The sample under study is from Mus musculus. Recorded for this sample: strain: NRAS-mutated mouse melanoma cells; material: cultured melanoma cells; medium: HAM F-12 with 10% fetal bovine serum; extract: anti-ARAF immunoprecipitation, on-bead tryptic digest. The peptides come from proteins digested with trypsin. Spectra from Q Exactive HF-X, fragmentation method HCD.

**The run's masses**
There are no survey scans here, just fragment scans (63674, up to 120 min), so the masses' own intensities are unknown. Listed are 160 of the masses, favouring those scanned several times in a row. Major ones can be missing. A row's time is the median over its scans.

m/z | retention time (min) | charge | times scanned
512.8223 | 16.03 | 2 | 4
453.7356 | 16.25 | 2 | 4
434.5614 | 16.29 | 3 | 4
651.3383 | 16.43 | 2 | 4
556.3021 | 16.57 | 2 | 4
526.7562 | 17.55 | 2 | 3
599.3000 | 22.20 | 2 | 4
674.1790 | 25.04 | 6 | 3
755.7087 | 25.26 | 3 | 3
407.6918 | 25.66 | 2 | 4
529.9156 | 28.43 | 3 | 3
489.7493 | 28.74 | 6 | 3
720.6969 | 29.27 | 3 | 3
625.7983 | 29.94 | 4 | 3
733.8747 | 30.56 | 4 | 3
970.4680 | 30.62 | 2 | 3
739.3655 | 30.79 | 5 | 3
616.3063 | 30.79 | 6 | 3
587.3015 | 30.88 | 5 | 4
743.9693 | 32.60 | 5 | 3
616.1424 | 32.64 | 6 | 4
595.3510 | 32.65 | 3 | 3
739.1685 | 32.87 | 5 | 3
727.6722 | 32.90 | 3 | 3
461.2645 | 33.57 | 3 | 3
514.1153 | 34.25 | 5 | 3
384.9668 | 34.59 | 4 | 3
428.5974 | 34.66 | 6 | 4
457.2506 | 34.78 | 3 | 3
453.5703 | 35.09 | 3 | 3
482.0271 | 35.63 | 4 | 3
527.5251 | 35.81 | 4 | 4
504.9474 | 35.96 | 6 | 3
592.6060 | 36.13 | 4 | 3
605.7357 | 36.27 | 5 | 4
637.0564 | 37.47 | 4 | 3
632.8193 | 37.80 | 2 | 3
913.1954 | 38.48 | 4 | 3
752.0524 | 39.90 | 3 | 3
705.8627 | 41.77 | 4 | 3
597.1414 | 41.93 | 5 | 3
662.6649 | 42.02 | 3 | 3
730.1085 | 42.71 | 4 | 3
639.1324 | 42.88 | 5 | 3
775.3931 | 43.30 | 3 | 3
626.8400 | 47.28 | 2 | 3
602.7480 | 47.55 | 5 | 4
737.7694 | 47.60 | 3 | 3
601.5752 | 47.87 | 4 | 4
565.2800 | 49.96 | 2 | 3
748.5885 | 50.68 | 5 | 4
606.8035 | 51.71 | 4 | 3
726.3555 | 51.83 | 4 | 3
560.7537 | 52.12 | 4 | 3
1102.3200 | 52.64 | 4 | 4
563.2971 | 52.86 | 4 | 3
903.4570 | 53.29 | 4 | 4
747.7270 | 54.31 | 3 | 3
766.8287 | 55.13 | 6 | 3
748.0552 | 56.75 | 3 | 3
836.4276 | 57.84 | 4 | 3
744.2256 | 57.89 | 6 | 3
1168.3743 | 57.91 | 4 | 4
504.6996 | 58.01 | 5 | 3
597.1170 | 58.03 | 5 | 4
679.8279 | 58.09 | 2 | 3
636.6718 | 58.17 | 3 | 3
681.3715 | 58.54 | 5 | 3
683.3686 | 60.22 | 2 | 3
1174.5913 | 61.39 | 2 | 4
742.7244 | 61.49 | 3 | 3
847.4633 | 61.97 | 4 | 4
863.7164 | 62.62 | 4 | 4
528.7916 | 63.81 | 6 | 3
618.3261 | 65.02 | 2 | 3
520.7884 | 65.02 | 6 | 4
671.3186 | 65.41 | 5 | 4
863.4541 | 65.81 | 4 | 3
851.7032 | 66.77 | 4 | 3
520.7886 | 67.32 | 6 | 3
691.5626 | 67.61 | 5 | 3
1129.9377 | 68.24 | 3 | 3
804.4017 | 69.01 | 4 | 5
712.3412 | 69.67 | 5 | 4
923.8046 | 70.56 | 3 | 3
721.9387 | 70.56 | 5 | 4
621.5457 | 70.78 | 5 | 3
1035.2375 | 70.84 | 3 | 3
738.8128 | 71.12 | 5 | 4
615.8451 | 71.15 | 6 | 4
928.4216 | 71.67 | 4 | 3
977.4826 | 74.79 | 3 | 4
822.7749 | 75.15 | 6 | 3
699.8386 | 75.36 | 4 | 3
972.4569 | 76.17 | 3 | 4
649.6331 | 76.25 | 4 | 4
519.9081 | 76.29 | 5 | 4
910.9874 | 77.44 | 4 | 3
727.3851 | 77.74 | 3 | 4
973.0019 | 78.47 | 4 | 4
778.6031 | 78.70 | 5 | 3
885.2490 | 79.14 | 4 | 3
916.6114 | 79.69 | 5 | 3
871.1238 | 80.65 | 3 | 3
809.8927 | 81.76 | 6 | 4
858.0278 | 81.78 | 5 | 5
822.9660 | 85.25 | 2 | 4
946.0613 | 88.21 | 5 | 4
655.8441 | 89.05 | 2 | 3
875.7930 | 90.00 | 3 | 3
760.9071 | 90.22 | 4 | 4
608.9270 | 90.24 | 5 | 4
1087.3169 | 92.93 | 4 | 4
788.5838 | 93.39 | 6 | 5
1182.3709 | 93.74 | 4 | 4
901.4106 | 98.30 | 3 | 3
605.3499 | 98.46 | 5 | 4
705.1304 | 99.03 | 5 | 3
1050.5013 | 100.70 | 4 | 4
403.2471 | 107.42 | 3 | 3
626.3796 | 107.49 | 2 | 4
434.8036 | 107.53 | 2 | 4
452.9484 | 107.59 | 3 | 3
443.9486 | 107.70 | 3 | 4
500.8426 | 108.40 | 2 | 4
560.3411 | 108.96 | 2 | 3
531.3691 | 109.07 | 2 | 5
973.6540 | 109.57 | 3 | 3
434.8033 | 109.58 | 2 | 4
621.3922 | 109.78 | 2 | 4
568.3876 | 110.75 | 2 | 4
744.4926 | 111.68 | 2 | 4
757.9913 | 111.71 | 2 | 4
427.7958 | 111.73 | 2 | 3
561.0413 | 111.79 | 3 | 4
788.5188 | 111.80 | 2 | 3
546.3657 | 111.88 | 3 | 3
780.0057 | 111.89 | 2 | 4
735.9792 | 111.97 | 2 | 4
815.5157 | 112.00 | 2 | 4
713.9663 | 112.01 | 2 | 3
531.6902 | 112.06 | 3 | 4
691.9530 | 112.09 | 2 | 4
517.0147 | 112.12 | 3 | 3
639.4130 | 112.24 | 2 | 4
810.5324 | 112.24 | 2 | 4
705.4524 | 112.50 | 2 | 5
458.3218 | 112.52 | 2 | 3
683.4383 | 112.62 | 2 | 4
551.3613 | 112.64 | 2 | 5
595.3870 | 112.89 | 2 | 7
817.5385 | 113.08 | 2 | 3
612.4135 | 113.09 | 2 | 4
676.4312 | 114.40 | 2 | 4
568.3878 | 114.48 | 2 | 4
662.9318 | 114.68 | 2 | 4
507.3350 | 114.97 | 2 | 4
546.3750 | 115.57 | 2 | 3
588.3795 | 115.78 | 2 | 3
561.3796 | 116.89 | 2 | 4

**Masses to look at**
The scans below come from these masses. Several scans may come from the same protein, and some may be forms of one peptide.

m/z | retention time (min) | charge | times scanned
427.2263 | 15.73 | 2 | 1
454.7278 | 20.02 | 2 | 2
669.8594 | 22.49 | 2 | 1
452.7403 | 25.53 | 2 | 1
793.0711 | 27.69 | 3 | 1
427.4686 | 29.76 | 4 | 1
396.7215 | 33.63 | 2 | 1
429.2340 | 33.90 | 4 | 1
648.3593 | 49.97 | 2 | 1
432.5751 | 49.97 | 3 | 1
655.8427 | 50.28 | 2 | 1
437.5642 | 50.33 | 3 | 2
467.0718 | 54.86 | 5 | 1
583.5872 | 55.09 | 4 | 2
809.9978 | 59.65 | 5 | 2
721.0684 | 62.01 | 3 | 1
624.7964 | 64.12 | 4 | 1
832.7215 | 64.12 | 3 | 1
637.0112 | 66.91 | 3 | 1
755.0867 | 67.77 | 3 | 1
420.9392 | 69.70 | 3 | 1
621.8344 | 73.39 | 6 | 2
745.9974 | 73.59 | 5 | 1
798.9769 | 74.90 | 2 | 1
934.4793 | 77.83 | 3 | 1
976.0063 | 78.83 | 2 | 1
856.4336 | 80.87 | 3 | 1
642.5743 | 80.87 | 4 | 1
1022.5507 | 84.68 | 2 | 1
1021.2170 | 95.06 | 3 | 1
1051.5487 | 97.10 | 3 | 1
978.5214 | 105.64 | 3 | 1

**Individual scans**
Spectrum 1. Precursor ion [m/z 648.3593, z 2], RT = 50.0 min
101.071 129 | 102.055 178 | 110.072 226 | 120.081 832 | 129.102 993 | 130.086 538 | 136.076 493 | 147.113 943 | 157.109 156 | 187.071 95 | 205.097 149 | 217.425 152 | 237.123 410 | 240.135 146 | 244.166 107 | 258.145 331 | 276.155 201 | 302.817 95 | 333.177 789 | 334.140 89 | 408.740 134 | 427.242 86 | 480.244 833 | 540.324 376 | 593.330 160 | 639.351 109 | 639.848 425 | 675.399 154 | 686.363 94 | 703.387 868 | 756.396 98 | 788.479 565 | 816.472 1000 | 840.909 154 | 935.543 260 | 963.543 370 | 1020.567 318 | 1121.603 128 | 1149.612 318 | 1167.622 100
Peptide call: RQAALYIFGEK [very strong, 99%]
Protein: Myotubularin-related protein 13 (Sbf2, E9PXF8)
Peak annotations: y_1 147.113; y_2 276.155; y_3 333.177; y_4 480.244; y_5 593.330; y_6 756.396; b_4 427.242; b_5 540.324; b_6 703.387; b_7 816.472; b_7++ 408.740; b_8 963.543; b_9 1020.567; b_10 1149.612; y_1-H2O 129.102; y_1-NH3 130.086; y_2-H2O 258.145; y_10-H2O 1121.603; b_6-NH3 686.363; a_6 675.399; a_7 788.479; a_8 935.543; precursor-H2O++ 639.351; precursor-NH3++ 639.848; GE internal 187.071; FG internal 205.097; FGE internal 334.140; immonium Q 101.071; immonium E 102.055; immonium F 120.081; immonium Y 136.076

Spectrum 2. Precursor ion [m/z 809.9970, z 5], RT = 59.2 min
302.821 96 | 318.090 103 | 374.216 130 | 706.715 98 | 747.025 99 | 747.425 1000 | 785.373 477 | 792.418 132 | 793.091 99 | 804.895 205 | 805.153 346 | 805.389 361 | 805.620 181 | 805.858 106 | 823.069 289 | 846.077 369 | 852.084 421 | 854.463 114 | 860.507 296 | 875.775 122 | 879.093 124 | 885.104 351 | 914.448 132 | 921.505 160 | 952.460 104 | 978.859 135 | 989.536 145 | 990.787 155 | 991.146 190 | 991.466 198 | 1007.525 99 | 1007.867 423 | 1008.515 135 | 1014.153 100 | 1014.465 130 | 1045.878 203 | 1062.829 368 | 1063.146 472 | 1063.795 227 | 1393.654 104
Peptide call: RTGTIVEERVNRPGWNEEDDISVSDDSELPTSTTLK [strong, 90%]
Protein: Myotubularin-related protein 13 (Sbf2, E9PXF8)
Peak annotations: y_7 747.425; y_7++ 374.216; y_8 860.507; y_9 989.536; y_13 1393.654; b_19+++ 747.025; b_20+++ 785.373; b_21+++ 823.069; b_22+++ 852.084; b_23+++ 885.104; b_25+++ 952.460; b_26+++ 990.787; b_28+++ 1062.829; SDD internal 318.090

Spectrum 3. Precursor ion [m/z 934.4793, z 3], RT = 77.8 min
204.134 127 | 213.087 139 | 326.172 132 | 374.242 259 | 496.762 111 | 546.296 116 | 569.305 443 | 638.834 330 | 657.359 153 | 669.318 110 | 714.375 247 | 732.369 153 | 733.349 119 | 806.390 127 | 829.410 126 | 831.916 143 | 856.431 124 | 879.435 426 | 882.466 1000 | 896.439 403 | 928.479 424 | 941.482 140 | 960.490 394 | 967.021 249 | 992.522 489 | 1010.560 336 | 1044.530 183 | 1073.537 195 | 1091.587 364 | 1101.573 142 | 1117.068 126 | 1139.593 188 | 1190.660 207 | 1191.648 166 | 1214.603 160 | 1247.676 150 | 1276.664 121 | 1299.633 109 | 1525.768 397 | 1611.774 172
Peptide call: [+42.0106]-ARLADYFIVVGYDHEKPAGPGEGLGK [very strong, 99%]
Protein: Myotubularin-related protein 13 (Sbf2, E9PXF8)
Peak annotations: y_2 204.134; y_4 374.242; y_7 657.359; y_8 714.375; y_10 882.466; y_11 1010.560; y_12 1139.593; y_13 1276.664; y_13++ 638.834; y_16 1611.774; y_16++ 806.390; y_21++ 1117.068; b_5 569.305; b_6 732.369; b_7 879.435; b_8 992.522; b_8++ 496.762; b_9 1091.587; b_9++ 546.296; b_10 1190.660; b_11 1247.676; b_13 1525.768; b_14++ 831.916; b_15++ 896.439; b_16++ 960.490; b_18++ 1044.530; b_22++ 1214.603; precursor-H2O+++ 928.479

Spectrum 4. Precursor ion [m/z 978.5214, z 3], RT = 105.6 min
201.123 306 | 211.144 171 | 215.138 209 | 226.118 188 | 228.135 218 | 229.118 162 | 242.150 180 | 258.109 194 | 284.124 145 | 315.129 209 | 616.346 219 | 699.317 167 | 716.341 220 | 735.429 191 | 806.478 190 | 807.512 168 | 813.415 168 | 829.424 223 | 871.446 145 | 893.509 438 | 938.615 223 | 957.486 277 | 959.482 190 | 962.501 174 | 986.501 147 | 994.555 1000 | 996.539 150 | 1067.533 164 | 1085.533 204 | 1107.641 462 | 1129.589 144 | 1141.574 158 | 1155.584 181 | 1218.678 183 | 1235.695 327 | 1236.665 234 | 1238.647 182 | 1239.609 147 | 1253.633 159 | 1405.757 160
Peptide call: ITMQNQLQQSVQEGLQITSASFQLIK [strong, 90%]
Protein: Myotubularin-related protein 13 (Sbf2, E9PXF8)
Peak annotations: y_7 806.478; y_8 893.509; y_9 994.555; y_10 1107.641; y_11 1235.695; b_2 215.138; b_6 716.341; b_7 829.424; b_8 957.486; b_9 1085.533; y_11-NH3 1218.678; b_6-NH3 699.317; b_9-H2O 1067.533; b_11-H2O 1253.633; VQ internal 228.135; QL internal 242.150; QE internal 258.109; QEG internal 315.129

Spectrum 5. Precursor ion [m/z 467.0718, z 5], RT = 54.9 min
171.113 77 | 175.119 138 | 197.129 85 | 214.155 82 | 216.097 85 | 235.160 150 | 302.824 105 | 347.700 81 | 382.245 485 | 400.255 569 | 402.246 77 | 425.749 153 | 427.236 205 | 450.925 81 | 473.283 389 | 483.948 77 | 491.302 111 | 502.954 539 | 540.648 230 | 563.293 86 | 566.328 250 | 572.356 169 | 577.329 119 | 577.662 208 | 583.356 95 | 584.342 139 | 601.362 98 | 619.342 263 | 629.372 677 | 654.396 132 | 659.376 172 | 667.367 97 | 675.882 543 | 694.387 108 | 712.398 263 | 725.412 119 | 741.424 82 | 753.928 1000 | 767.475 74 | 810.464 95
Peptide call: KGLTPSQIGVILRDSHGVAQVR [very strong, 99%]
Protein: Small ribosomal subunit protein uS15 (Rps13, P62301)
Peak annotations: y_1 175.119; y_3 402.246; y_4 473.283; y_5 572.356; y_6 629.372; y_8++ 427.236; y_11++ 619.342; y_12++ 675.882; y_12+++ 450.925; y_13++ 725.412; y_13+++ 483.948; y_14++ 753.928; y_14+++ 502.954; y_15++ 810.464; y_15+++ 540.648; b_4 400.255; b_6 584.342; b_7 712.398; y_12-NH3++ 667.367; b_4-H2O 382.245; b_6-H2O 566.328; b_7-H2O 694.387; b_7-H2O++ 347.700; GL internal 171.113; SQ internal 216.097

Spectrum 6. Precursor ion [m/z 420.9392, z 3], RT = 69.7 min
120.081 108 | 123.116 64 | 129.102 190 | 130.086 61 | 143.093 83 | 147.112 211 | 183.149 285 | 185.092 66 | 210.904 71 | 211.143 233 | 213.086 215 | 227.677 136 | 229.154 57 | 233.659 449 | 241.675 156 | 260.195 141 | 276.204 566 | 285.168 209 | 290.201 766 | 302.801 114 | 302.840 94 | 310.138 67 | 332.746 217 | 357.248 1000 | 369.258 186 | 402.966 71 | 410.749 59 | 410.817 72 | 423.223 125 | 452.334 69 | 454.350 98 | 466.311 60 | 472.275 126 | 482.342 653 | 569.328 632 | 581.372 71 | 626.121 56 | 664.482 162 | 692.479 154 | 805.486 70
Peptide call: VLRLPLPDPLK [very strong, 99%]
Protein: Protein-L-isoaspartate O-methyltransferase domain-containing protein 2 (Pcmtd2, Q8BHD8)
Peak annotations: y_1 147.112; y_2 260.195; y_3 357.248; y_4 472.275; y_5 569.328; y_5++ 285.168; y_10++ 581.372; b_3 369.258; b_4 482.342; b_4++ 241.675; b_5++ 290.201; b_6 692.479; y_1-H2O 129.102; y_1-NH3 130.086; a_4 454.350; a_6 664.482; LP-CO internal 183.149; PD-CO internal 185.092; LP internal 211.143; PD internal 213.086; PDP internal 310.138; PLPD internal 423.223

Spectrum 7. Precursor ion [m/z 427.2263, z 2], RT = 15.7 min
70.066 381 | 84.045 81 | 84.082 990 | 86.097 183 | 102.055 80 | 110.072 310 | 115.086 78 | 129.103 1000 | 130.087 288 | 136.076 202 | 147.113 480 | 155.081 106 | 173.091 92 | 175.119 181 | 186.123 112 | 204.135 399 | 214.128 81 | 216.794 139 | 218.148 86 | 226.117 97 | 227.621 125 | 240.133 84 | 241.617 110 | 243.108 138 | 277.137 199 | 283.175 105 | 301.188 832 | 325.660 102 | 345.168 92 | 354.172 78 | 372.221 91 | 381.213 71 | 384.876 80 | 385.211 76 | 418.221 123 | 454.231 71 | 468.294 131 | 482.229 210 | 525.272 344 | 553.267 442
Peptide call: GRMHAPGK [very strong, 99%]
Protein: Small ribosomal subunit protein uS15 (Rps13, P62301)
Peak annotations: y_1 147.113; y_2 204.135; y_3 301.188; y_4 372.221; b_2 214.128; b_3 345.168; b_4 482.229; b_4++ 241.617; b_5 553.267; b_5++ 277.137; b_6++ 325.660; b_7++ 354.172; y_1-H2O 129.103; y_1-NH3 130.087; y_2-H2O 186.123; y_3-H2O 283.175; a_4 454.231; a_5 525.272; precursor-H2O++ 418.221; PG internal 155.081; APG internal 226.117; immonium P 70.066; immonium K-NH3 84.082; immonium H 110.072

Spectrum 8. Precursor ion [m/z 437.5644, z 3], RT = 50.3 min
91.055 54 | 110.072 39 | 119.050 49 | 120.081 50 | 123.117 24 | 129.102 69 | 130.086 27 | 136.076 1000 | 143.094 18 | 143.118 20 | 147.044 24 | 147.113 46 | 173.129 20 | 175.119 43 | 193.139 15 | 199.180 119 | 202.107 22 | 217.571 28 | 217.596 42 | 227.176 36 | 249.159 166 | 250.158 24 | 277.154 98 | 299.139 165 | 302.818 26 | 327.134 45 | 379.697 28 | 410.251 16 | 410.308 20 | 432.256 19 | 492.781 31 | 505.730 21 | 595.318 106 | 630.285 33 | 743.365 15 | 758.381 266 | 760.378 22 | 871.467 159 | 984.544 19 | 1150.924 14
Peptide call: YYLLYYREK [very strong, 99%]
Protein: Protein-L-isoaspartate O-methyltransferase domain-containing protein 2 (Pcmtd2, Q8BHD8)
Peak annotations: y_1 147.113; y_3 432.256; y_4 595.318; y_5 758.381; y_5++ 379.697; y_6 871.467; y_7 984.544; y_7++ 492.781; b_2 327.134; y_1-H2O 129.102; y_1-NH3 130.086; a_2 299.139; LL-CO internal 199.180; LL internal 227.176; YL-CO internal 249.159; YL internal 277.154; immonium Y 136.076

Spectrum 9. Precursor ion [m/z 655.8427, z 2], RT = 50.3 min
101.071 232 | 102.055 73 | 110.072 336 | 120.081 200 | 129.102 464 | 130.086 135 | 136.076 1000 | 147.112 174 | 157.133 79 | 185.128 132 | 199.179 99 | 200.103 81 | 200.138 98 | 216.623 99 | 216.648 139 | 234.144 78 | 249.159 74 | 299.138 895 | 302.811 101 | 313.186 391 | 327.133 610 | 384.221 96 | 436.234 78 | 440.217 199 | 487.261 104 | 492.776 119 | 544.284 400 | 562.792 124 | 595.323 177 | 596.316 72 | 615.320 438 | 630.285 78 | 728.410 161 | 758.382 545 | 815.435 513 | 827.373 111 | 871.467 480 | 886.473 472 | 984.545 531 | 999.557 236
Same neutral mass as scan 8, in a different charge state and at about the same time. The peaks in common include scan 8's b_2, y_1, y_4, y_5, y_6, y_7 and y_7++.
Peptide call: YYLLYYREK [very strong, 99%]
Protein: Protein-L-isoaspartate O-methyltransferase domain-containing protein 2 (Pcmtd2, Q8BHD8)
Peak annotations: y_1 147.112; y_4 595.323; y_5 758.382; y_6 871.467; y_6++ 436.234; y_7 984.545; y_7++ 492.776; b_2 327.133; b_3 440.217; y_1-H2O 129.102; y_1-NH3 130.086; a_2 299.138; LYYR internal 596.316; immonium E 102.055; immonium Y 136.076
Looks chimeric with: IAQLASIAGPQSR (2+, m/z 656.37): b_2 185.128; b_3 313.186; y_4 487.261; y_5 544.284; y_6 615.320; y_8 815.435; y_9 886.473; y_10 999.557

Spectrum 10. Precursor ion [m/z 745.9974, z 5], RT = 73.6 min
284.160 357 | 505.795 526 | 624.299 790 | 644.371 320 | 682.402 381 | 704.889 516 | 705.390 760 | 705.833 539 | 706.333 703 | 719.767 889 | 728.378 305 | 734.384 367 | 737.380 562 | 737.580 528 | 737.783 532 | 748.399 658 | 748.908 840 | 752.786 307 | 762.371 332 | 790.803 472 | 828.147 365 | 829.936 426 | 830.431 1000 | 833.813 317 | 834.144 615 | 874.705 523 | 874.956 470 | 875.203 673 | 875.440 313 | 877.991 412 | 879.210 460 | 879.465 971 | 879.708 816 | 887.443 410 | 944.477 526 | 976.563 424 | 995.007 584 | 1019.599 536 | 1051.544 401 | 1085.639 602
Peptide call: M[+15.9949]HTRSPIFFNYLYSPVEVEALKPNVNVSSLKK with an M+2 precursor [weak, 50%] or MHTRSP[+15.9949]IFFNYLYSPVEVEALKPNVNVSSLKK with an M+2 precursor [very weak, 5%]
Positional isomers that this scan does not fully resolve.
Protein: Myotubularin-related protein 13 (Sbf2, E9PXF8), if the peptide is right
Peak annotations (best match): y_10 1085.639; y_16++ 877.991; y_19++ 1019.599; b_10++ 624.299; b_11++ 705.833; b_12++ 762.371; b_11++ M+1 706.333

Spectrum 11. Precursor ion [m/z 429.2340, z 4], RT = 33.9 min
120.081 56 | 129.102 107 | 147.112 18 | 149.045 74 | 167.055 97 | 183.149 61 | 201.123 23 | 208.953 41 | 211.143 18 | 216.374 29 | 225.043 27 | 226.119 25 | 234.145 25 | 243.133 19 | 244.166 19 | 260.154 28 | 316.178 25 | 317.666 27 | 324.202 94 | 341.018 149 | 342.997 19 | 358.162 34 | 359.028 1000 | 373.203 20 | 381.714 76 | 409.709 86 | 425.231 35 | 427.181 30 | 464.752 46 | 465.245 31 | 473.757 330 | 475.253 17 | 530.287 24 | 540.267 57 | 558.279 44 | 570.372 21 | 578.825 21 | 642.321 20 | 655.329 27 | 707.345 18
Peptide call: IEDVTPIPSDSTRRK [very strong, 99%]
Protein: Small ribosomal subunit protein uS11 (Rps14, P62264)
Peak annotations: y_1 147.112; y_5++ 324.202; y_6++ 381.714; y_7++ 425.231; y_8++ 473.757; y_8+++ 316.178; y_10++ 578.825; b_2 243.133; b_3 358.162; b_5 558.279; b_6 655.329; y_1-H2O 129.102; y_6-NH3++ 373.203; y_8-H2O++ 464.752; y_8-NH3++ 465.245; b_5-H2O 540.267

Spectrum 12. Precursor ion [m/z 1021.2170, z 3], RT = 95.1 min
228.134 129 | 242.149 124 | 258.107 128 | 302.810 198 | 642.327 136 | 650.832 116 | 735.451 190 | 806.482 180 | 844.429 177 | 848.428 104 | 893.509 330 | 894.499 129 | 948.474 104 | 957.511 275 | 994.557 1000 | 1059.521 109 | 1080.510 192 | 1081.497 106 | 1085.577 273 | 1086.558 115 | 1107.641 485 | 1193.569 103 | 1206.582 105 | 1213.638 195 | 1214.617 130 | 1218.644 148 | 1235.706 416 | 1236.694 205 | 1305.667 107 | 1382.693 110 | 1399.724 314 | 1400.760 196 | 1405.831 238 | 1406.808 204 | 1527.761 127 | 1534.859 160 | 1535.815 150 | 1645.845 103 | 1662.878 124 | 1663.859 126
Relative to scan 4, the neutral mass is about 128.09 Da heavier. Recurring here: scan 4's y_7, y_8, y_9, y_10 and y_11. Moved by the same mass: that scan's b_6 to 844.429 (b_7 here), b_7 to 957.511 (b_8 here), b_8 to 1085.577 (b_9 here), b_9 to 1213.638 (b_10 here).
Peptide call: KITMQNQLQQSVQEGLQITSASFQLIK [very strong, 99%]
Protein: Myotubularin-related protein 13 (Sbf2, E9PXF8)
Peak annotations: y_6 735.451; y_7 806.482; y_8 893.509; y_9 994.557; y_10 1107.641; y_11 1235.706; y_13 1405.831; y_14 1534.859; y_15 1662.878; b_7 844.429; b_8 957.511; b_9 1085.577; b_10 1213.638; b_11++ 650.832; b_12 1399.724; b_11-NH3++ 642.327; b_12-NH3 1382.693; b_15-H2O++ 848.428; VQ internal 228.134; QL internal 242.149; QE internal 258.107

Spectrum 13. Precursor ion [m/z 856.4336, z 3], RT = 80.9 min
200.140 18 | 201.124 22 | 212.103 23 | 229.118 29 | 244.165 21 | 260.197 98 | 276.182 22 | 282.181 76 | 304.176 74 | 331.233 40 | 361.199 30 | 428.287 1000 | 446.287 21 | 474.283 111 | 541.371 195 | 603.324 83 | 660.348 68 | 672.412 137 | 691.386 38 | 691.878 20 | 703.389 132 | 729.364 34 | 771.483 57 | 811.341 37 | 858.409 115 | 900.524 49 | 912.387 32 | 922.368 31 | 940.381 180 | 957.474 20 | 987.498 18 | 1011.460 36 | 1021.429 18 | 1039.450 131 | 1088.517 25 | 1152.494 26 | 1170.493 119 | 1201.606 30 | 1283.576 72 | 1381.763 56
Peptide call: VEFAFNCEFVPVEFHEIRQVK [strong, 90%]
Protein: Myotubularin-related protein 13 (Sbf2, E9PXF8)
Peak annotations: y_11 1381.763; y_11++ 691.386; y_16++ 987.498; b_2 229.118; b_7 811.341; b_8 940.381; b_11 1283.576; b_8-H2O 922.368; b_18-H2O++ 1088.517; a_2 201.124; a_8 912.387

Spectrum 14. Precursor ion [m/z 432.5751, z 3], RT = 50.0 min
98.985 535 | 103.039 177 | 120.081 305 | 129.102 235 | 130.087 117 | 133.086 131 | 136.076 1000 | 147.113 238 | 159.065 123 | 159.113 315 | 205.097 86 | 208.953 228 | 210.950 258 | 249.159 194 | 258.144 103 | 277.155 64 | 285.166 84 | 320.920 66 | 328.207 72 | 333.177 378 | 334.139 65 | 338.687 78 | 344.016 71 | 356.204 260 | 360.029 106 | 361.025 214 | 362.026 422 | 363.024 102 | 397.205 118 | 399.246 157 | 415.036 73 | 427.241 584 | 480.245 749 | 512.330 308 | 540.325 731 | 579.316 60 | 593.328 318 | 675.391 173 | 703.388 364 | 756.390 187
The same neutral mass as scan 1, at another charge and at about the same time. Recurring here: that scan's b_4, b_5, b_6, y_1, y_3, y_4, y_5 and y_6.
Peptide call: RQAALYIFGEK [very strong, 99%]
Protein: Myotubularin-related protein 13 (Sbf2, E9PXF8)
Peak annotations: y_1 147.113; y_3 333.177; y_4 480.245; y_5 593.328; y_6 756.390; b_2 285.166; b_3 356.204; b_4 427.241; b_5 540.325; b_6 703.388; y_1-H2O 129.102; y_1-NH3 130.087; y_2-H2O 258.144; a_3 328.207; a_4 399.246; a_5 512.330; a_6 675.391; FG internal 205.097; LY-CO internal 249.159; LY internal 277.155; FGE internal 334.139; immonium F 120.081; immonium Y 136.076

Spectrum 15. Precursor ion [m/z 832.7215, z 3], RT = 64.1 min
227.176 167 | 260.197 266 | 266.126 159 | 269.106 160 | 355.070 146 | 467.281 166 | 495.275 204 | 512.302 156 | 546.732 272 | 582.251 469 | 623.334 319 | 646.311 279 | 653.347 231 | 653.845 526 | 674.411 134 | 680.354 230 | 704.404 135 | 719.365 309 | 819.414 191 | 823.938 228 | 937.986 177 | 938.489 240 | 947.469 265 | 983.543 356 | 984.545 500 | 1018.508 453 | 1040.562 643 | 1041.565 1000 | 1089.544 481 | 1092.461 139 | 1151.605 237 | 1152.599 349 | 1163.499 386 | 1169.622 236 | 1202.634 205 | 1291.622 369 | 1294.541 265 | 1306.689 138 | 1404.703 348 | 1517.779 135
Peptide call: ADRDESSPYAAMLAAQDVAQRCK [strong, 90%]
Protein: Small ribosomal subunit protein uS11 (Rps14, P62264)
Peak annotations: y_7 819.414; y_8 947.469; y_9 1018.508; y_10 1089.544; y_11 1202.634; y_13 1404.703; b_10 1092.461; b_10++ 546.732; b_11 1163.499; b_11++ 582.251; b_12 1294.541

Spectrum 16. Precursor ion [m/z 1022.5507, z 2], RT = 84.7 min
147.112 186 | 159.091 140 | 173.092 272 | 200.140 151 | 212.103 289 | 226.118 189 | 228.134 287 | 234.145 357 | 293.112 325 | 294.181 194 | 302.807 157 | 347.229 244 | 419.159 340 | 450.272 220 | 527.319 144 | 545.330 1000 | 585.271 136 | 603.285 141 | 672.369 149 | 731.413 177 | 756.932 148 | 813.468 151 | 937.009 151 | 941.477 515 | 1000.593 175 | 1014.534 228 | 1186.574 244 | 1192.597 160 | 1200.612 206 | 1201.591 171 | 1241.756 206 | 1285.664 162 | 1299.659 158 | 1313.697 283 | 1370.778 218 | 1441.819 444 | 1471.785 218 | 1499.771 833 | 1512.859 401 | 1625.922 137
Peptide call: TAMDLAAEQLRLWPTLSK [very strong, 99%]
Protein: Myotubularin-related protein 13 (Sbf2, E9PXF8)
Peak annotations: y_1 147.112; y_2 234.145; y_3 347.229; y_5 545.330; y_6 731.413; y_8 1000.593; y_10 1241.756; y_11 1370.778; y_12 1441.819; y_13 1512.859; y_13++ 756.932; y_14 1625.922; y_14++ 813.468; b_2 173.092; b_4 419.159; b_6 603.285; b_11 1200.612; b_12 1313.697; b_13 1499.771; y_5-H2O 527.319; b_6-H2O 585.271; immonium W 159.091

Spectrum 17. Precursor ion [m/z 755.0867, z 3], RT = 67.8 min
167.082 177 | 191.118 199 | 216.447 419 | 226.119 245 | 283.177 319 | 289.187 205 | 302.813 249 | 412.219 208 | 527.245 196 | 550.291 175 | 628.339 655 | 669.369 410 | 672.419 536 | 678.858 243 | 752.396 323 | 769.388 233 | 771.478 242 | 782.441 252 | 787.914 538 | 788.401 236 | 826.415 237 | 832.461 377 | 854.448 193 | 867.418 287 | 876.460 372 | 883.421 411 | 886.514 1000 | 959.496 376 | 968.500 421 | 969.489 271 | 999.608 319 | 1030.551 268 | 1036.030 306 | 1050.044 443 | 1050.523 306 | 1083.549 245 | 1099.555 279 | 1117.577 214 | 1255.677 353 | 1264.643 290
Peptide call: SSTRLISSPTSFIDVGARLAGK [strong, 90%]
Protein: Myotubularin-related protein 13 (Sbf2, E9PXF8)
Peak annotations: y_7 672.419; y_8 771.478; y_9 886.514; y_10 999.608; b_8 832.461; b_10 1030.551; b_11 1117.577; b_12 1264.643; b_11-H2O 1099.555; b_11-H2O++ 550.291; b_15-NH3++ 787.914

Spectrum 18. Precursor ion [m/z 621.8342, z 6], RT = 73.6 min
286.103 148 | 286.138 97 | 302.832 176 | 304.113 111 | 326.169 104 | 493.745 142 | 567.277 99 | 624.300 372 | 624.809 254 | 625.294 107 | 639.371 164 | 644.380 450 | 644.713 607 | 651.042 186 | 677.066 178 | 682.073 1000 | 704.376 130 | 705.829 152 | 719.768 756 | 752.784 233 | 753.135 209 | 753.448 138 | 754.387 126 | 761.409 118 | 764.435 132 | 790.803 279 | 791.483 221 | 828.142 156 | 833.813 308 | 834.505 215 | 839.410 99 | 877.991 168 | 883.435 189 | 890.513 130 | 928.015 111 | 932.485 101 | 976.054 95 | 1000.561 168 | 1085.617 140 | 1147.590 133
Peptide call: M[+15.9949]HTRSPIFFNYLYSPVEVEALKPNVNVSSLKK with an M+2 precursor [moderate, 80%] or MHTRSP[+15.9949]IFFNYLYSPVEVEALKPNVNVSSLKK with an M+2 precursor [very weak, 5%]
Positional isomers that this scan does not fully resolve.
Protein: Myotubularin-related protein 13 (Sbf2, E9PXF8)
Peak annotations (best match): y_10 1085.617; y_16++ 877.991; y_18++ 976.054; y_18+++ 651.042; b_7 839.410; b_8++ 493.745; b_9++ 567.277; b_10++ 624.300; b_11++ 705.829; y_6-NH3 644.380

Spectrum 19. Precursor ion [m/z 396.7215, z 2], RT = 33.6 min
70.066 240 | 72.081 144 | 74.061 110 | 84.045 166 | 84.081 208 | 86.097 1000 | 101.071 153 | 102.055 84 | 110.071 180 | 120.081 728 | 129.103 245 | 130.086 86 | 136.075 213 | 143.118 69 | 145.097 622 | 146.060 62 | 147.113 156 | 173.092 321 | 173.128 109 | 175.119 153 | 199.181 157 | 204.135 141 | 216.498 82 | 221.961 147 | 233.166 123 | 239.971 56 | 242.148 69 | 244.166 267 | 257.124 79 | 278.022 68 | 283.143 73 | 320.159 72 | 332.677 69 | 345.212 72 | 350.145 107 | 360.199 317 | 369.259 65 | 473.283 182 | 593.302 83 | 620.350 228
Peptide call: TAFLGQR [strong, 95%]
Protein: Myotubularin-related protein 13 (Sbf2, E9PXF8)
Peak annotations: y_1 175.119; y_3 360.199; y_4 473.283; y_5 620.350; b_2 173.092; b_3 320.159; a_1 74.061; a_2 145.097; immonium Q-NH3 84.045; immonium L/I 86.097; immonium Q 101.071; immonium F 120.081

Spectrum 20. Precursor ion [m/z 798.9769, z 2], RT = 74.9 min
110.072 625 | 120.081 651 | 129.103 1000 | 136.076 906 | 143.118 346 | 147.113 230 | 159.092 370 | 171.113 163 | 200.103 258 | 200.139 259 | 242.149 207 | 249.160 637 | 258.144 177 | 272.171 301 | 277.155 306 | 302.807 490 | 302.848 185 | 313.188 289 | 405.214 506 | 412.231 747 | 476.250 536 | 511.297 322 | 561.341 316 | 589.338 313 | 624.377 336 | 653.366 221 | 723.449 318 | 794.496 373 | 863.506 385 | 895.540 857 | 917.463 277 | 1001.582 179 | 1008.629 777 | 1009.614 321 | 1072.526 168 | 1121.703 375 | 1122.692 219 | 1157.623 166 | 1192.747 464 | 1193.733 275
Peptide call: YLQALLTAVIVHQK [very strong, 99%]
Protein: Myotubularin-related protein 13 (Sbf2, E9PXF8)
Peak annotations: y_1 147.113; y_3 412.231; y_4 511.297; y_5 624.377; y_6 723.449; y_7 794.496; y_8 895.540; y_9 1008.629; y_10 1121.703; y_11 1192.747; b_2 277.155; b_3 405.214; b_4 476.250; b_5 589.338; y_1-H2O 129.103; y_2-NH3 258.144; a_2 249.160; a_5 561.341; AV-CO internal 143.118; AV internal 171.113; QA internal 200.103; LQ internal 242.149; LQA internal 313.188; immonium H 110.072; immonium Y 136.076

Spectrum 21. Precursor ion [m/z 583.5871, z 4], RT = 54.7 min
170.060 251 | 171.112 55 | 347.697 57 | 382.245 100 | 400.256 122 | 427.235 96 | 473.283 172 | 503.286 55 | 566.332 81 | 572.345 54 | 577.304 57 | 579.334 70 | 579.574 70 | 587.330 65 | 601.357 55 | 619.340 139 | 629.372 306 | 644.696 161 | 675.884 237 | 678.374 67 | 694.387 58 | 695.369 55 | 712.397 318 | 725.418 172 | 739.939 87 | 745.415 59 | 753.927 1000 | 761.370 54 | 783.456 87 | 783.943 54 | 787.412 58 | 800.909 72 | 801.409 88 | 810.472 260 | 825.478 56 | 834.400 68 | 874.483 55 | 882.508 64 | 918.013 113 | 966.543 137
Same neutral mass as scan 5, at another charge and at about the same time. Recurring here: that scan's y_5, y_6, y_8++, y_11++, y_12++, y_13++, y_14++ and y_15++.
Peptide call: KGLTPSQIGVILRDSHGVAQVR [very strong, 99%]
Protein: Small ribosomal subunit protein uS15 (Rps13, P62301)
Peak annotations: y_4 473.283; y_5 572.345; y_6 629.372; y_8++ 427.235; y_11++ 619.340; y_12++ 675.884; y_13++ 725.418; y_14++ 753.927; y_15++ 810.472; y_17++ 918.013; y_18++ 966.543; y_18+++ 644.696; y_19+++ 678.374; b_4 400.256; b_7 712.397; b_8 825.478; b_9 882.508; b_14++ 739.939; b_15++ 783.456; b_17+++ 587.330; y_14-NH3++ 745.415; b_4-H2O 382.245; b_6-H2O 566.332; b_7-H2O 694.387; b_7-NH3 695.369; b_7-H2O++ 347.697; precursor-NH3++++ 579.334; GL internal 171.112

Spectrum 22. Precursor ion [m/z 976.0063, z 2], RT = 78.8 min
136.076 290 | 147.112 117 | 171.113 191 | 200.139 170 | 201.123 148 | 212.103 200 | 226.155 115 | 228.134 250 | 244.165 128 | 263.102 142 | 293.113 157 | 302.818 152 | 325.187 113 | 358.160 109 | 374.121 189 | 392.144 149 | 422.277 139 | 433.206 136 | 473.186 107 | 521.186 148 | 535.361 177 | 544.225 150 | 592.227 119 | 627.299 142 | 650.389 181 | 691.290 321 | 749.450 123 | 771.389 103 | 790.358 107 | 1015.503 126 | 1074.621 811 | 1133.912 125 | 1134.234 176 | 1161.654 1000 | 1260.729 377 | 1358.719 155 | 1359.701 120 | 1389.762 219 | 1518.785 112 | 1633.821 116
Peptide call: VAFDEEVSPEVVDIFKK [very strong, 99%]
Protein: Myotubularin-related protein 13 (Sbf2, E9PXF8)
Peak annotations: y_1 147.112; y_3 422.277; y_4 535.361; y_5 650.389; y_6 749.450; y_9 1074.621; y_10 1161.654; y_11 1260.729; y_12 1389.762; y_13 1518.785; y_14 1633.821; b_2 171.113; b_4 433.206; b_6 691.290; b_7 790.358; FD internal 263.102; EEV internal 358.160; DEE internal 374.121; FDE internal 392.144; DEEV internal 473.186; FDEE internal 521.186

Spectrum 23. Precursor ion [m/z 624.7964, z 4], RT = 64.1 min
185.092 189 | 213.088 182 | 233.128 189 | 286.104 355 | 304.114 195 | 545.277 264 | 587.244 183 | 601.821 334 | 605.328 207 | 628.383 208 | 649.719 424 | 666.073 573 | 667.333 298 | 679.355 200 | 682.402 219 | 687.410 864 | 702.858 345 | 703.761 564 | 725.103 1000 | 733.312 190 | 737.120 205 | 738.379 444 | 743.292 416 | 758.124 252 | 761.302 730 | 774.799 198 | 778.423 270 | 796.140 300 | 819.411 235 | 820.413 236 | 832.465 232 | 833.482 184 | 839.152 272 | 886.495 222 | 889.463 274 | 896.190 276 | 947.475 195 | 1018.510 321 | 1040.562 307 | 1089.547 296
The same neutral mass as scan 15, in a different charge state and at about the same time. Shared peaks include that scan's y_7, y_8, y_9 and y_10.
Peptide call: ADRDESSPYAAMLAAQDVAQRCK [very strong, 99%]
Protein: Small ribosomal subunit protein uS11 (Rps14, P62264)
Peak annotations: y_5 605.328; y_7 819.411; y_8 947.475; y_9 1018.510; y_10 1089.547; y_10++ 545.277; y_11++ 601.821; y_12++ 667.333; y_13++ 702.858; y_14++ 738.379; b_5 587.244; b_7 761.302; b_7-H2O 743.292; a_7 733.312; ESS-H2O internal 286.104; ESS internal 304.114; y_7 M+1 820.413

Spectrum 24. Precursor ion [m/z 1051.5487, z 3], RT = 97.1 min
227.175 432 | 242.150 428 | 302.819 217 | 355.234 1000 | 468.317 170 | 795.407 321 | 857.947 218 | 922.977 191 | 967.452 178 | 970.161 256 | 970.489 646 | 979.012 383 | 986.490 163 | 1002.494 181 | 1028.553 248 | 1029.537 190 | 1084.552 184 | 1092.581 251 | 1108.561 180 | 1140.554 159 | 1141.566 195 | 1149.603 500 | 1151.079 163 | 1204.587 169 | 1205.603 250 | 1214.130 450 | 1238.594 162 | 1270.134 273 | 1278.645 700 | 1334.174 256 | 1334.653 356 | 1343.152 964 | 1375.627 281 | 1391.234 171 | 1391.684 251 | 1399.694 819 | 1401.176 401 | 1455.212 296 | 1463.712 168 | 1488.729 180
Peptide call: LLQLEEENQVLELLIHRDGDFQELMK [very strong, 99%]
Protein: Mediator of RNA polymerase II transcription subunit 4 (Med4, Q9CQA5)
Peak annotations: y_6 795.407; y_8 967.452; y_10 1238.594; y_11 1375.627; y_12 1488.729; y_14++ 857.947; y_16++ 979.012; y_17++ 1028.553; y_18++ 1092.581; y_19++ 1149.603; y_20++ 1214.130; y_21++ 1278.645; y_22++ 1343.152; y_23++ 1399.694; y_24++ 1463.712; b_2 227.175; b_3 355.234; b_4 468.317; y_16-NH3++ 970.489; y_20-NH3++ 1205.603; y_21-NH3++ 1270.134; y_22-H2O++ 1334.174; y_22-NH3++ 1334.653; y_24-NH3++ 1455.212; LQ internal 242.150

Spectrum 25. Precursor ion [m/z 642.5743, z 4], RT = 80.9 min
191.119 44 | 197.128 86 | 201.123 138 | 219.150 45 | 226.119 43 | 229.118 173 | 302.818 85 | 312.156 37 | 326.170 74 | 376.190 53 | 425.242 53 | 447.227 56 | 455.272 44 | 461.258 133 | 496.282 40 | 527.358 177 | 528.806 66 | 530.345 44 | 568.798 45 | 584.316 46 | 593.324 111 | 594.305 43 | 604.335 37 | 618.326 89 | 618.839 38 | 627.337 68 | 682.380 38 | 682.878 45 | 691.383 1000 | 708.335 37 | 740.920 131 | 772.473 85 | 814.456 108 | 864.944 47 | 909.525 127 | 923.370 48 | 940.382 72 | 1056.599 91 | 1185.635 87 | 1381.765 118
The same neutral mass as scan 13, at another charge and at about the same time. The peaks in common include that scan's b_2, b_8, y_11 and y_11++.
Peptide call: VEFAFNCEFVPVEFHEIRQVK [very strong, 99%]
Protein: Myotubularin-related protein 13 (Sbf2, E9PXF8)
Peak annotations: y_4 530.345; y_6 772.473; y_7 909.525; y_7++ 455.272; y_8 1056.599; y_8++ 528.806; y_9 1185.635; y_9++ 593.324; y_11 1381.765; y_11++ 691.383; y_11+++ 461.258; y_12++ 740.920; y_13++ 814.456; b_2 229.118; b_3 376.190; b_4 447.227; b_6 708.335; b_8 940.382; y_9-H2O++ 584.316; y_11-H2O++ 682.380; y_11-NH3++ 682.878; b_8-NH3 923.370; a_2 201.123; VP internal 197.128; PVE internal 326.170; VPVE internal 425.242

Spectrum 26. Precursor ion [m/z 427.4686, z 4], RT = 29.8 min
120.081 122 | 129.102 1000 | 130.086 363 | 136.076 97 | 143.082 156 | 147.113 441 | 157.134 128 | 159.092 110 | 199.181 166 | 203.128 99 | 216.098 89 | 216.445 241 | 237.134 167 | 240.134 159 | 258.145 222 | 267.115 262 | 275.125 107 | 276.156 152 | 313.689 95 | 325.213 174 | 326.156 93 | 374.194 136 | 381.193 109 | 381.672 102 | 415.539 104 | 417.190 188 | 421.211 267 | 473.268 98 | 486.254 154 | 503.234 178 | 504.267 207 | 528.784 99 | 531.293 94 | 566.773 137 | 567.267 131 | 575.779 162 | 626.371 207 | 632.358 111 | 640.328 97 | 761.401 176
Peptide call: VHHEMQALEKEVEK [very strong, 99%]
Protein: Mediator of RNA polymerase II transcription subunit 4 (Med4, Q9CQA5)
Peak annotations: y_1 147.113; y_2 276.156; y_4 504.267; y_5 632.358; y_6 761.401; y_8++ 473.268; b_2 237.134; b_3 374.194; b_4 503.234; b_6++ 381.672; b_7++ 417.190; y_1-H2O 129.102; y_1-NH3 130.086; y_2-H2O 258.145; y_4-H2O 486.254; y_9-NH3++ 528.784

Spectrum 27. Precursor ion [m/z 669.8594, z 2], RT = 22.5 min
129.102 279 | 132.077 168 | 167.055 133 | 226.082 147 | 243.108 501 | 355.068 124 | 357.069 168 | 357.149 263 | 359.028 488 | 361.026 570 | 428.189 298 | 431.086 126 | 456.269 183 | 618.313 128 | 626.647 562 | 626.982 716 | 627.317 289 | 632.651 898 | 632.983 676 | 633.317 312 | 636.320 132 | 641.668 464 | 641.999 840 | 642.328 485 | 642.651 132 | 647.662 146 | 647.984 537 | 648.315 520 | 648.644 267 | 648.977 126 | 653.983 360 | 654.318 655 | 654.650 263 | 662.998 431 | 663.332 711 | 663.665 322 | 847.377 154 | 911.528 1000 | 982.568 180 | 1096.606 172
Peptide call: NQNAPPATRIEK [strong, 90%]
Protein: Myotubularin-related protein 13 (Sbf2, E9PXF8)
Peak annotations: y_8 911.528; y_8++ 456.269; y_9 982.568; y_10 1096.606; b_2 243.108; b_3 357.149; b_4 428.189; y_1-H2O 129.102; b_2-NH3 226.082

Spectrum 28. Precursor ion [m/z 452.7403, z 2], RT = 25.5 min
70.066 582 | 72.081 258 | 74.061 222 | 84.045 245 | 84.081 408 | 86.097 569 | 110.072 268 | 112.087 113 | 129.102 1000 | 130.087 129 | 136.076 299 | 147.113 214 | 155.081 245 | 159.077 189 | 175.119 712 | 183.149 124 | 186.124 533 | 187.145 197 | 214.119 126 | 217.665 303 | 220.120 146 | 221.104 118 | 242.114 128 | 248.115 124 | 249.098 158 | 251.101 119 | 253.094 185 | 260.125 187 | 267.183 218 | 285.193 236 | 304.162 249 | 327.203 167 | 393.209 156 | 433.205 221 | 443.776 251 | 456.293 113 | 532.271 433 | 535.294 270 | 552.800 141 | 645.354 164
Peptide call: TGTIVEER [very strong, 99%]
Protein: Myotubularin-related protein 13 (Sbf2, E9PXF8)
Peak annotations: y_1 175.119; y_2 304.162; y_3 433.205; y_4 532.271; y_5 645.354; b_2 159.077; b_3 260.125; y_7-H2O++ 393.209; b_3-H2O 242.114; a_1 74.061; immonium V 72.081; immonium E-H2O 84.045; immonium L/I 86.097; immonium R-NH3 112.087

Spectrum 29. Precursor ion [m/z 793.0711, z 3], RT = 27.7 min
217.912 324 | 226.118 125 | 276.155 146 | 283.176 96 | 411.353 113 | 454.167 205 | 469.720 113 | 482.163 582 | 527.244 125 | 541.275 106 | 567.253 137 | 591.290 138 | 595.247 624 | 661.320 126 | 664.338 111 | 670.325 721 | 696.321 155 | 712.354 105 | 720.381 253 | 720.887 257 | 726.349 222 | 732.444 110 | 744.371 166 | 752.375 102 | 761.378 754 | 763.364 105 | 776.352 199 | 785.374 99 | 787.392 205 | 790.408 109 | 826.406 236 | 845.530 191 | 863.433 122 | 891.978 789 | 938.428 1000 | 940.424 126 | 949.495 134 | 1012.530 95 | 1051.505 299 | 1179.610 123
Peptide call: DDNHIPHLKQKLPDGQHQEK [strong, 90%]
Protein: Myotubularin-related protein 13 (Sbf2, E9PXF8)
Peak annotations: y_2 276.155; y_4 541.275; y_6 726.349; y_8 938.428; y_8++ 469.720; y_9 1051.505; y_10 1179.610; y_15++ 891.978; b_4 482.163; b_5 595.247; b_12++ 720.381; b_10-NH3++ 591.290; a_4 454.167; a_5 567.253; precursor-NH3+++ 787.392; b_12++ M+1 720.887

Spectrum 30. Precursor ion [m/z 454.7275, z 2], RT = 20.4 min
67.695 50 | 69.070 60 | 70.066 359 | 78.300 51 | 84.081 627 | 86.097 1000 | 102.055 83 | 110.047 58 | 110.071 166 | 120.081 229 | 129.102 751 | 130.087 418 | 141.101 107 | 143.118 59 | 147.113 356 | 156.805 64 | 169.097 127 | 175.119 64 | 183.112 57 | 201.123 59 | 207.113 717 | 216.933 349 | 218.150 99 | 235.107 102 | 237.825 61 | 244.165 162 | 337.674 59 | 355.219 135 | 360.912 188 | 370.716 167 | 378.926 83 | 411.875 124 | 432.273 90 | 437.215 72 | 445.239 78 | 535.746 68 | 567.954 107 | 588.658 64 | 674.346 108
Peptide call: SFTQSNPK [weak, 45%]
Protein: Myotubularin-related protein 13 (Sbf2, E9PXF8), if the peptide is right
Peak annotations: y_1 147.113; y_2 244.165; y_4 445.239; y_6 674.346; y_6++ 337.674; b_2 235.107; y_1-H2O 129.102; y_1-NH3 130.087; a_2 207.113; immonium P 70.066; immonium K-NH3 84.081; immonium F 120.081

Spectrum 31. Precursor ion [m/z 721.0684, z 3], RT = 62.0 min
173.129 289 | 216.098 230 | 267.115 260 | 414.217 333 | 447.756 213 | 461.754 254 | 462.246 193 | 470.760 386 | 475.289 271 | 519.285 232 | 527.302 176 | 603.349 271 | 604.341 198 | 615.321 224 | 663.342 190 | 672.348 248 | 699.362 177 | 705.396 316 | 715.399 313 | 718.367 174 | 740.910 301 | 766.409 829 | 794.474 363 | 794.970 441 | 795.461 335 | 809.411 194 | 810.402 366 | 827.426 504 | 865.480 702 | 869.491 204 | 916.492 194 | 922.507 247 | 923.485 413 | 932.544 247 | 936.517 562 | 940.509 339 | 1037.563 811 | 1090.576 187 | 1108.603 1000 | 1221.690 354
Peptide call: QLKEAEQILATAVYQAKEK [very strong, 99%]
Protein: Mediator of RNA polymerase II transcription subunit 4 (Med4, Q9CQA5)
Peak annotations: y_4 475.289; y_5 603.349; y_6 766.409; y_7 865.480; y_8 936.517; y_9 1037.563; y_9++ 519.285; y_10 1108.603; y_11 1221.690; b_6 699.362; b_7 827.426; b_7++ 414.217; b_8 940.509; b_8++ 470.760; b_9++ 527.302; b_7-H2O 809.411; b_7-NH3 810.402; b_8-H2O 922.507; b_8-NH3 923.485; b_8-H2O++ 461.754; b_8-NH3++ 462.246; b_11-H2O++ 604.341; precursor-NH3+++ 715.399

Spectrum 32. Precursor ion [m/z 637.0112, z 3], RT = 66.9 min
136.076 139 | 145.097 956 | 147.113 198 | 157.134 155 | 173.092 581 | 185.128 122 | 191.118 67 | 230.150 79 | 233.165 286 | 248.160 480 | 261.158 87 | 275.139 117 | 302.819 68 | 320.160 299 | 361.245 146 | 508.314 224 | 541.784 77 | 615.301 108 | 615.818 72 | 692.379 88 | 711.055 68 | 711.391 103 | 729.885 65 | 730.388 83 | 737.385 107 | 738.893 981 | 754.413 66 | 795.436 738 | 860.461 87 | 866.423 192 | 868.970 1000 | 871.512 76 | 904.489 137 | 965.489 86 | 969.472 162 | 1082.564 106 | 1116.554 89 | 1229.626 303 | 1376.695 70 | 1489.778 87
Peptide call: TAFLGQRGLVENDFLTK [very strong, 99%]
Protein: Myotubularin-related protein 13 (Sbf2, E9PXF8)
Peak annotations: y_1 147.113; y_2 248.160; y_3 361.245; y_4 508.314; y_6 737.385; y_7 866.423; y_8 965.489; y_13++ 738.893; y_14++ 795.436; y_15++ 868.970; y_16++ 904.489; b_2 173.092; b_3 320.160; y_2-H2O 230.150; y_13-H2O++ 729.885; y_15-NH3++ 860.461; a_2 145.097; FL-CO internal 233.165; FL internal 261.158; y_13-H2O++ M+1 730.388

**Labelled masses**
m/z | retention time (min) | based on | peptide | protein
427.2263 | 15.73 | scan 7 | GRMHAPGK | Rps13
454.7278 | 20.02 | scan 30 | SFTQSNPK (only a guess) | Sbf2, if the peptide is right
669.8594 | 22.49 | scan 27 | NQNAPPATRIEK | Sbf2
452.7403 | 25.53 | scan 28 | TGTIVEER | Sbf2
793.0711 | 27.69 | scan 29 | DDNHIPHLKQKLPDGQHQEK | Sbf2
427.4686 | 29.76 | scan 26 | VHHEMQALEKEVEK | Med4
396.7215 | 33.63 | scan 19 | TAFLGQR | Sbf2
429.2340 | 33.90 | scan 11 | IEDVTPIPSDSTRRK | Rps14
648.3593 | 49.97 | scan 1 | RQAALYIFGEK | Sbf2
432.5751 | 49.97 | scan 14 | RQAALYIFGEK | Sbf2
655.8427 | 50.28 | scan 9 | YYLLYYREK | Pcmtd2
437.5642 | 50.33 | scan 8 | YYLLYYREK | Pcmtd2
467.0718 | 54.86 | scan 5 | KGLTPSQIGVILRDSHGVAQVR | Rps13
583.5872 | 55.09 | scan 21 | KGLTPSQIGVILRDSHGVAQVR | Rps13
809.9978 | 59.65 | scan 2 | RTGTIVEERVNRPGWNEEDDISVSDDSELPTSTTLK | Sbf2
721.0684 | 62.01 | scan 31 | QLKEAEQILATAVYQAKEK | Med4
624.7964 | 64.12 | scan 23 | ADRDESSPYAAMLAAQDVAQRCK | Rps14
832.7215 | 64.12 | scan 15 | ADRDESSPYAAMLAAQDVAQRCK | Rps14
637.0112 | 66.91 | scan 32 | TAFLGQRGLVENDFLTK | Sbf2
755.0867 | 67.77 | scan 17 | SSTRLISSPTSFIDVGARLAGK | Sbf2
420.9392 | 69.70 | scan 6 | VLRLPLPDPLK | Pcmtd2
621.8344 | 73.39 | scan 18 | M[+15.9949]HTRSPIFFNYLYSPVEVEALKPNVNVSSLKK with an M+2 precursor (site uncertain) | Sbf2
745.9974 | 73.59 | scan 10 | M[+15.9949]HTRSPIFFNYLYSPVEVEALKPNVNVSSLKK with an M+2 precursor (only a guess) | Sbf2, if the peptide is right
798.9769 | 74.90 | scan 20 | YLQALLTAVIVHQK | Sbf2
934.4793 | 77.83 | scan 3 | [+42.0106]-ARLADYFIVVGYDHEKPAGPGEGLGK | Sbf2
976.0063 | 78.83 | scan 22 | VAFDEEVSPEVVDIFKK | Sbf2
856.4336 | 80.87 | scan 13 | VEFAFNCEFVPVEFHEIRQVK | Sbf2
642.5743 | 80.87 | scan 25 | VEFAFNCEFVPVEFHEIRQVK | Sbf2
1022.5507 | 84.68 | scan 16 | TAMDLAAEQLRLWPTLSK | Sbf2
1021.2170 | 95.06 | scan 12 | KITMQNQLQQSVQEGLQITSASFQLIK | Sbf2
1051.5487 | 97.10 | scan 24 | LLQLEEENQVLELLIHRDGDFQELMK | Med4
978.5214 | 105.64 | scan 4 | ITMQNQLQQSVQEGLQITSASFQLIK | Sbf2

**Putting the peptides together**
- Scans 1, 2, 3, 4, 12, 13, 14, 16, 17, 18, 19, 20, 22, 25, 27, 28, 29 and 32: 16 peptides of Myotubularin-related protein 13 (Sbf2, E9PXF8). These scans cover residues 2-27, 390-406, 512-523, 690-727, 953-996, 1062-1097, 1232-1245, 1295-1316, 1335-1345, 1353-1373 and 1571-1602 of its 1872 residues. Scans 10 and 30 may belong here too.
- Scans 5, 7 and 21: 2 peptides of Small ribosomal subunit protein uS15 (Rps13, P62301). These scans cover residues 2-9 and 43-64 of its 151 residues.
- Scans 6, 8 and 9: 2 peptides of Protein-L-isoaspartate O-methyltransferase domain-containing protein 2 (Pcmtd2, Q8BHD8). These scans cover residues 340-359 of its 359 residues.
- Scans 11, 15 and 23: 2 peptides of Small ribosomal subunit protein uS11 (Rps14, P62264). These scans cover residues 64-86 and 129-143 of its 151 residues.
- Scans 24, 26 and 31: 3 peptides of Mediator of RNA polymerase II transcription subunit 4 (Med4, Q9CQA5). These scans cover residues 56-81, 89-102 and 113-131 of its 270 residues.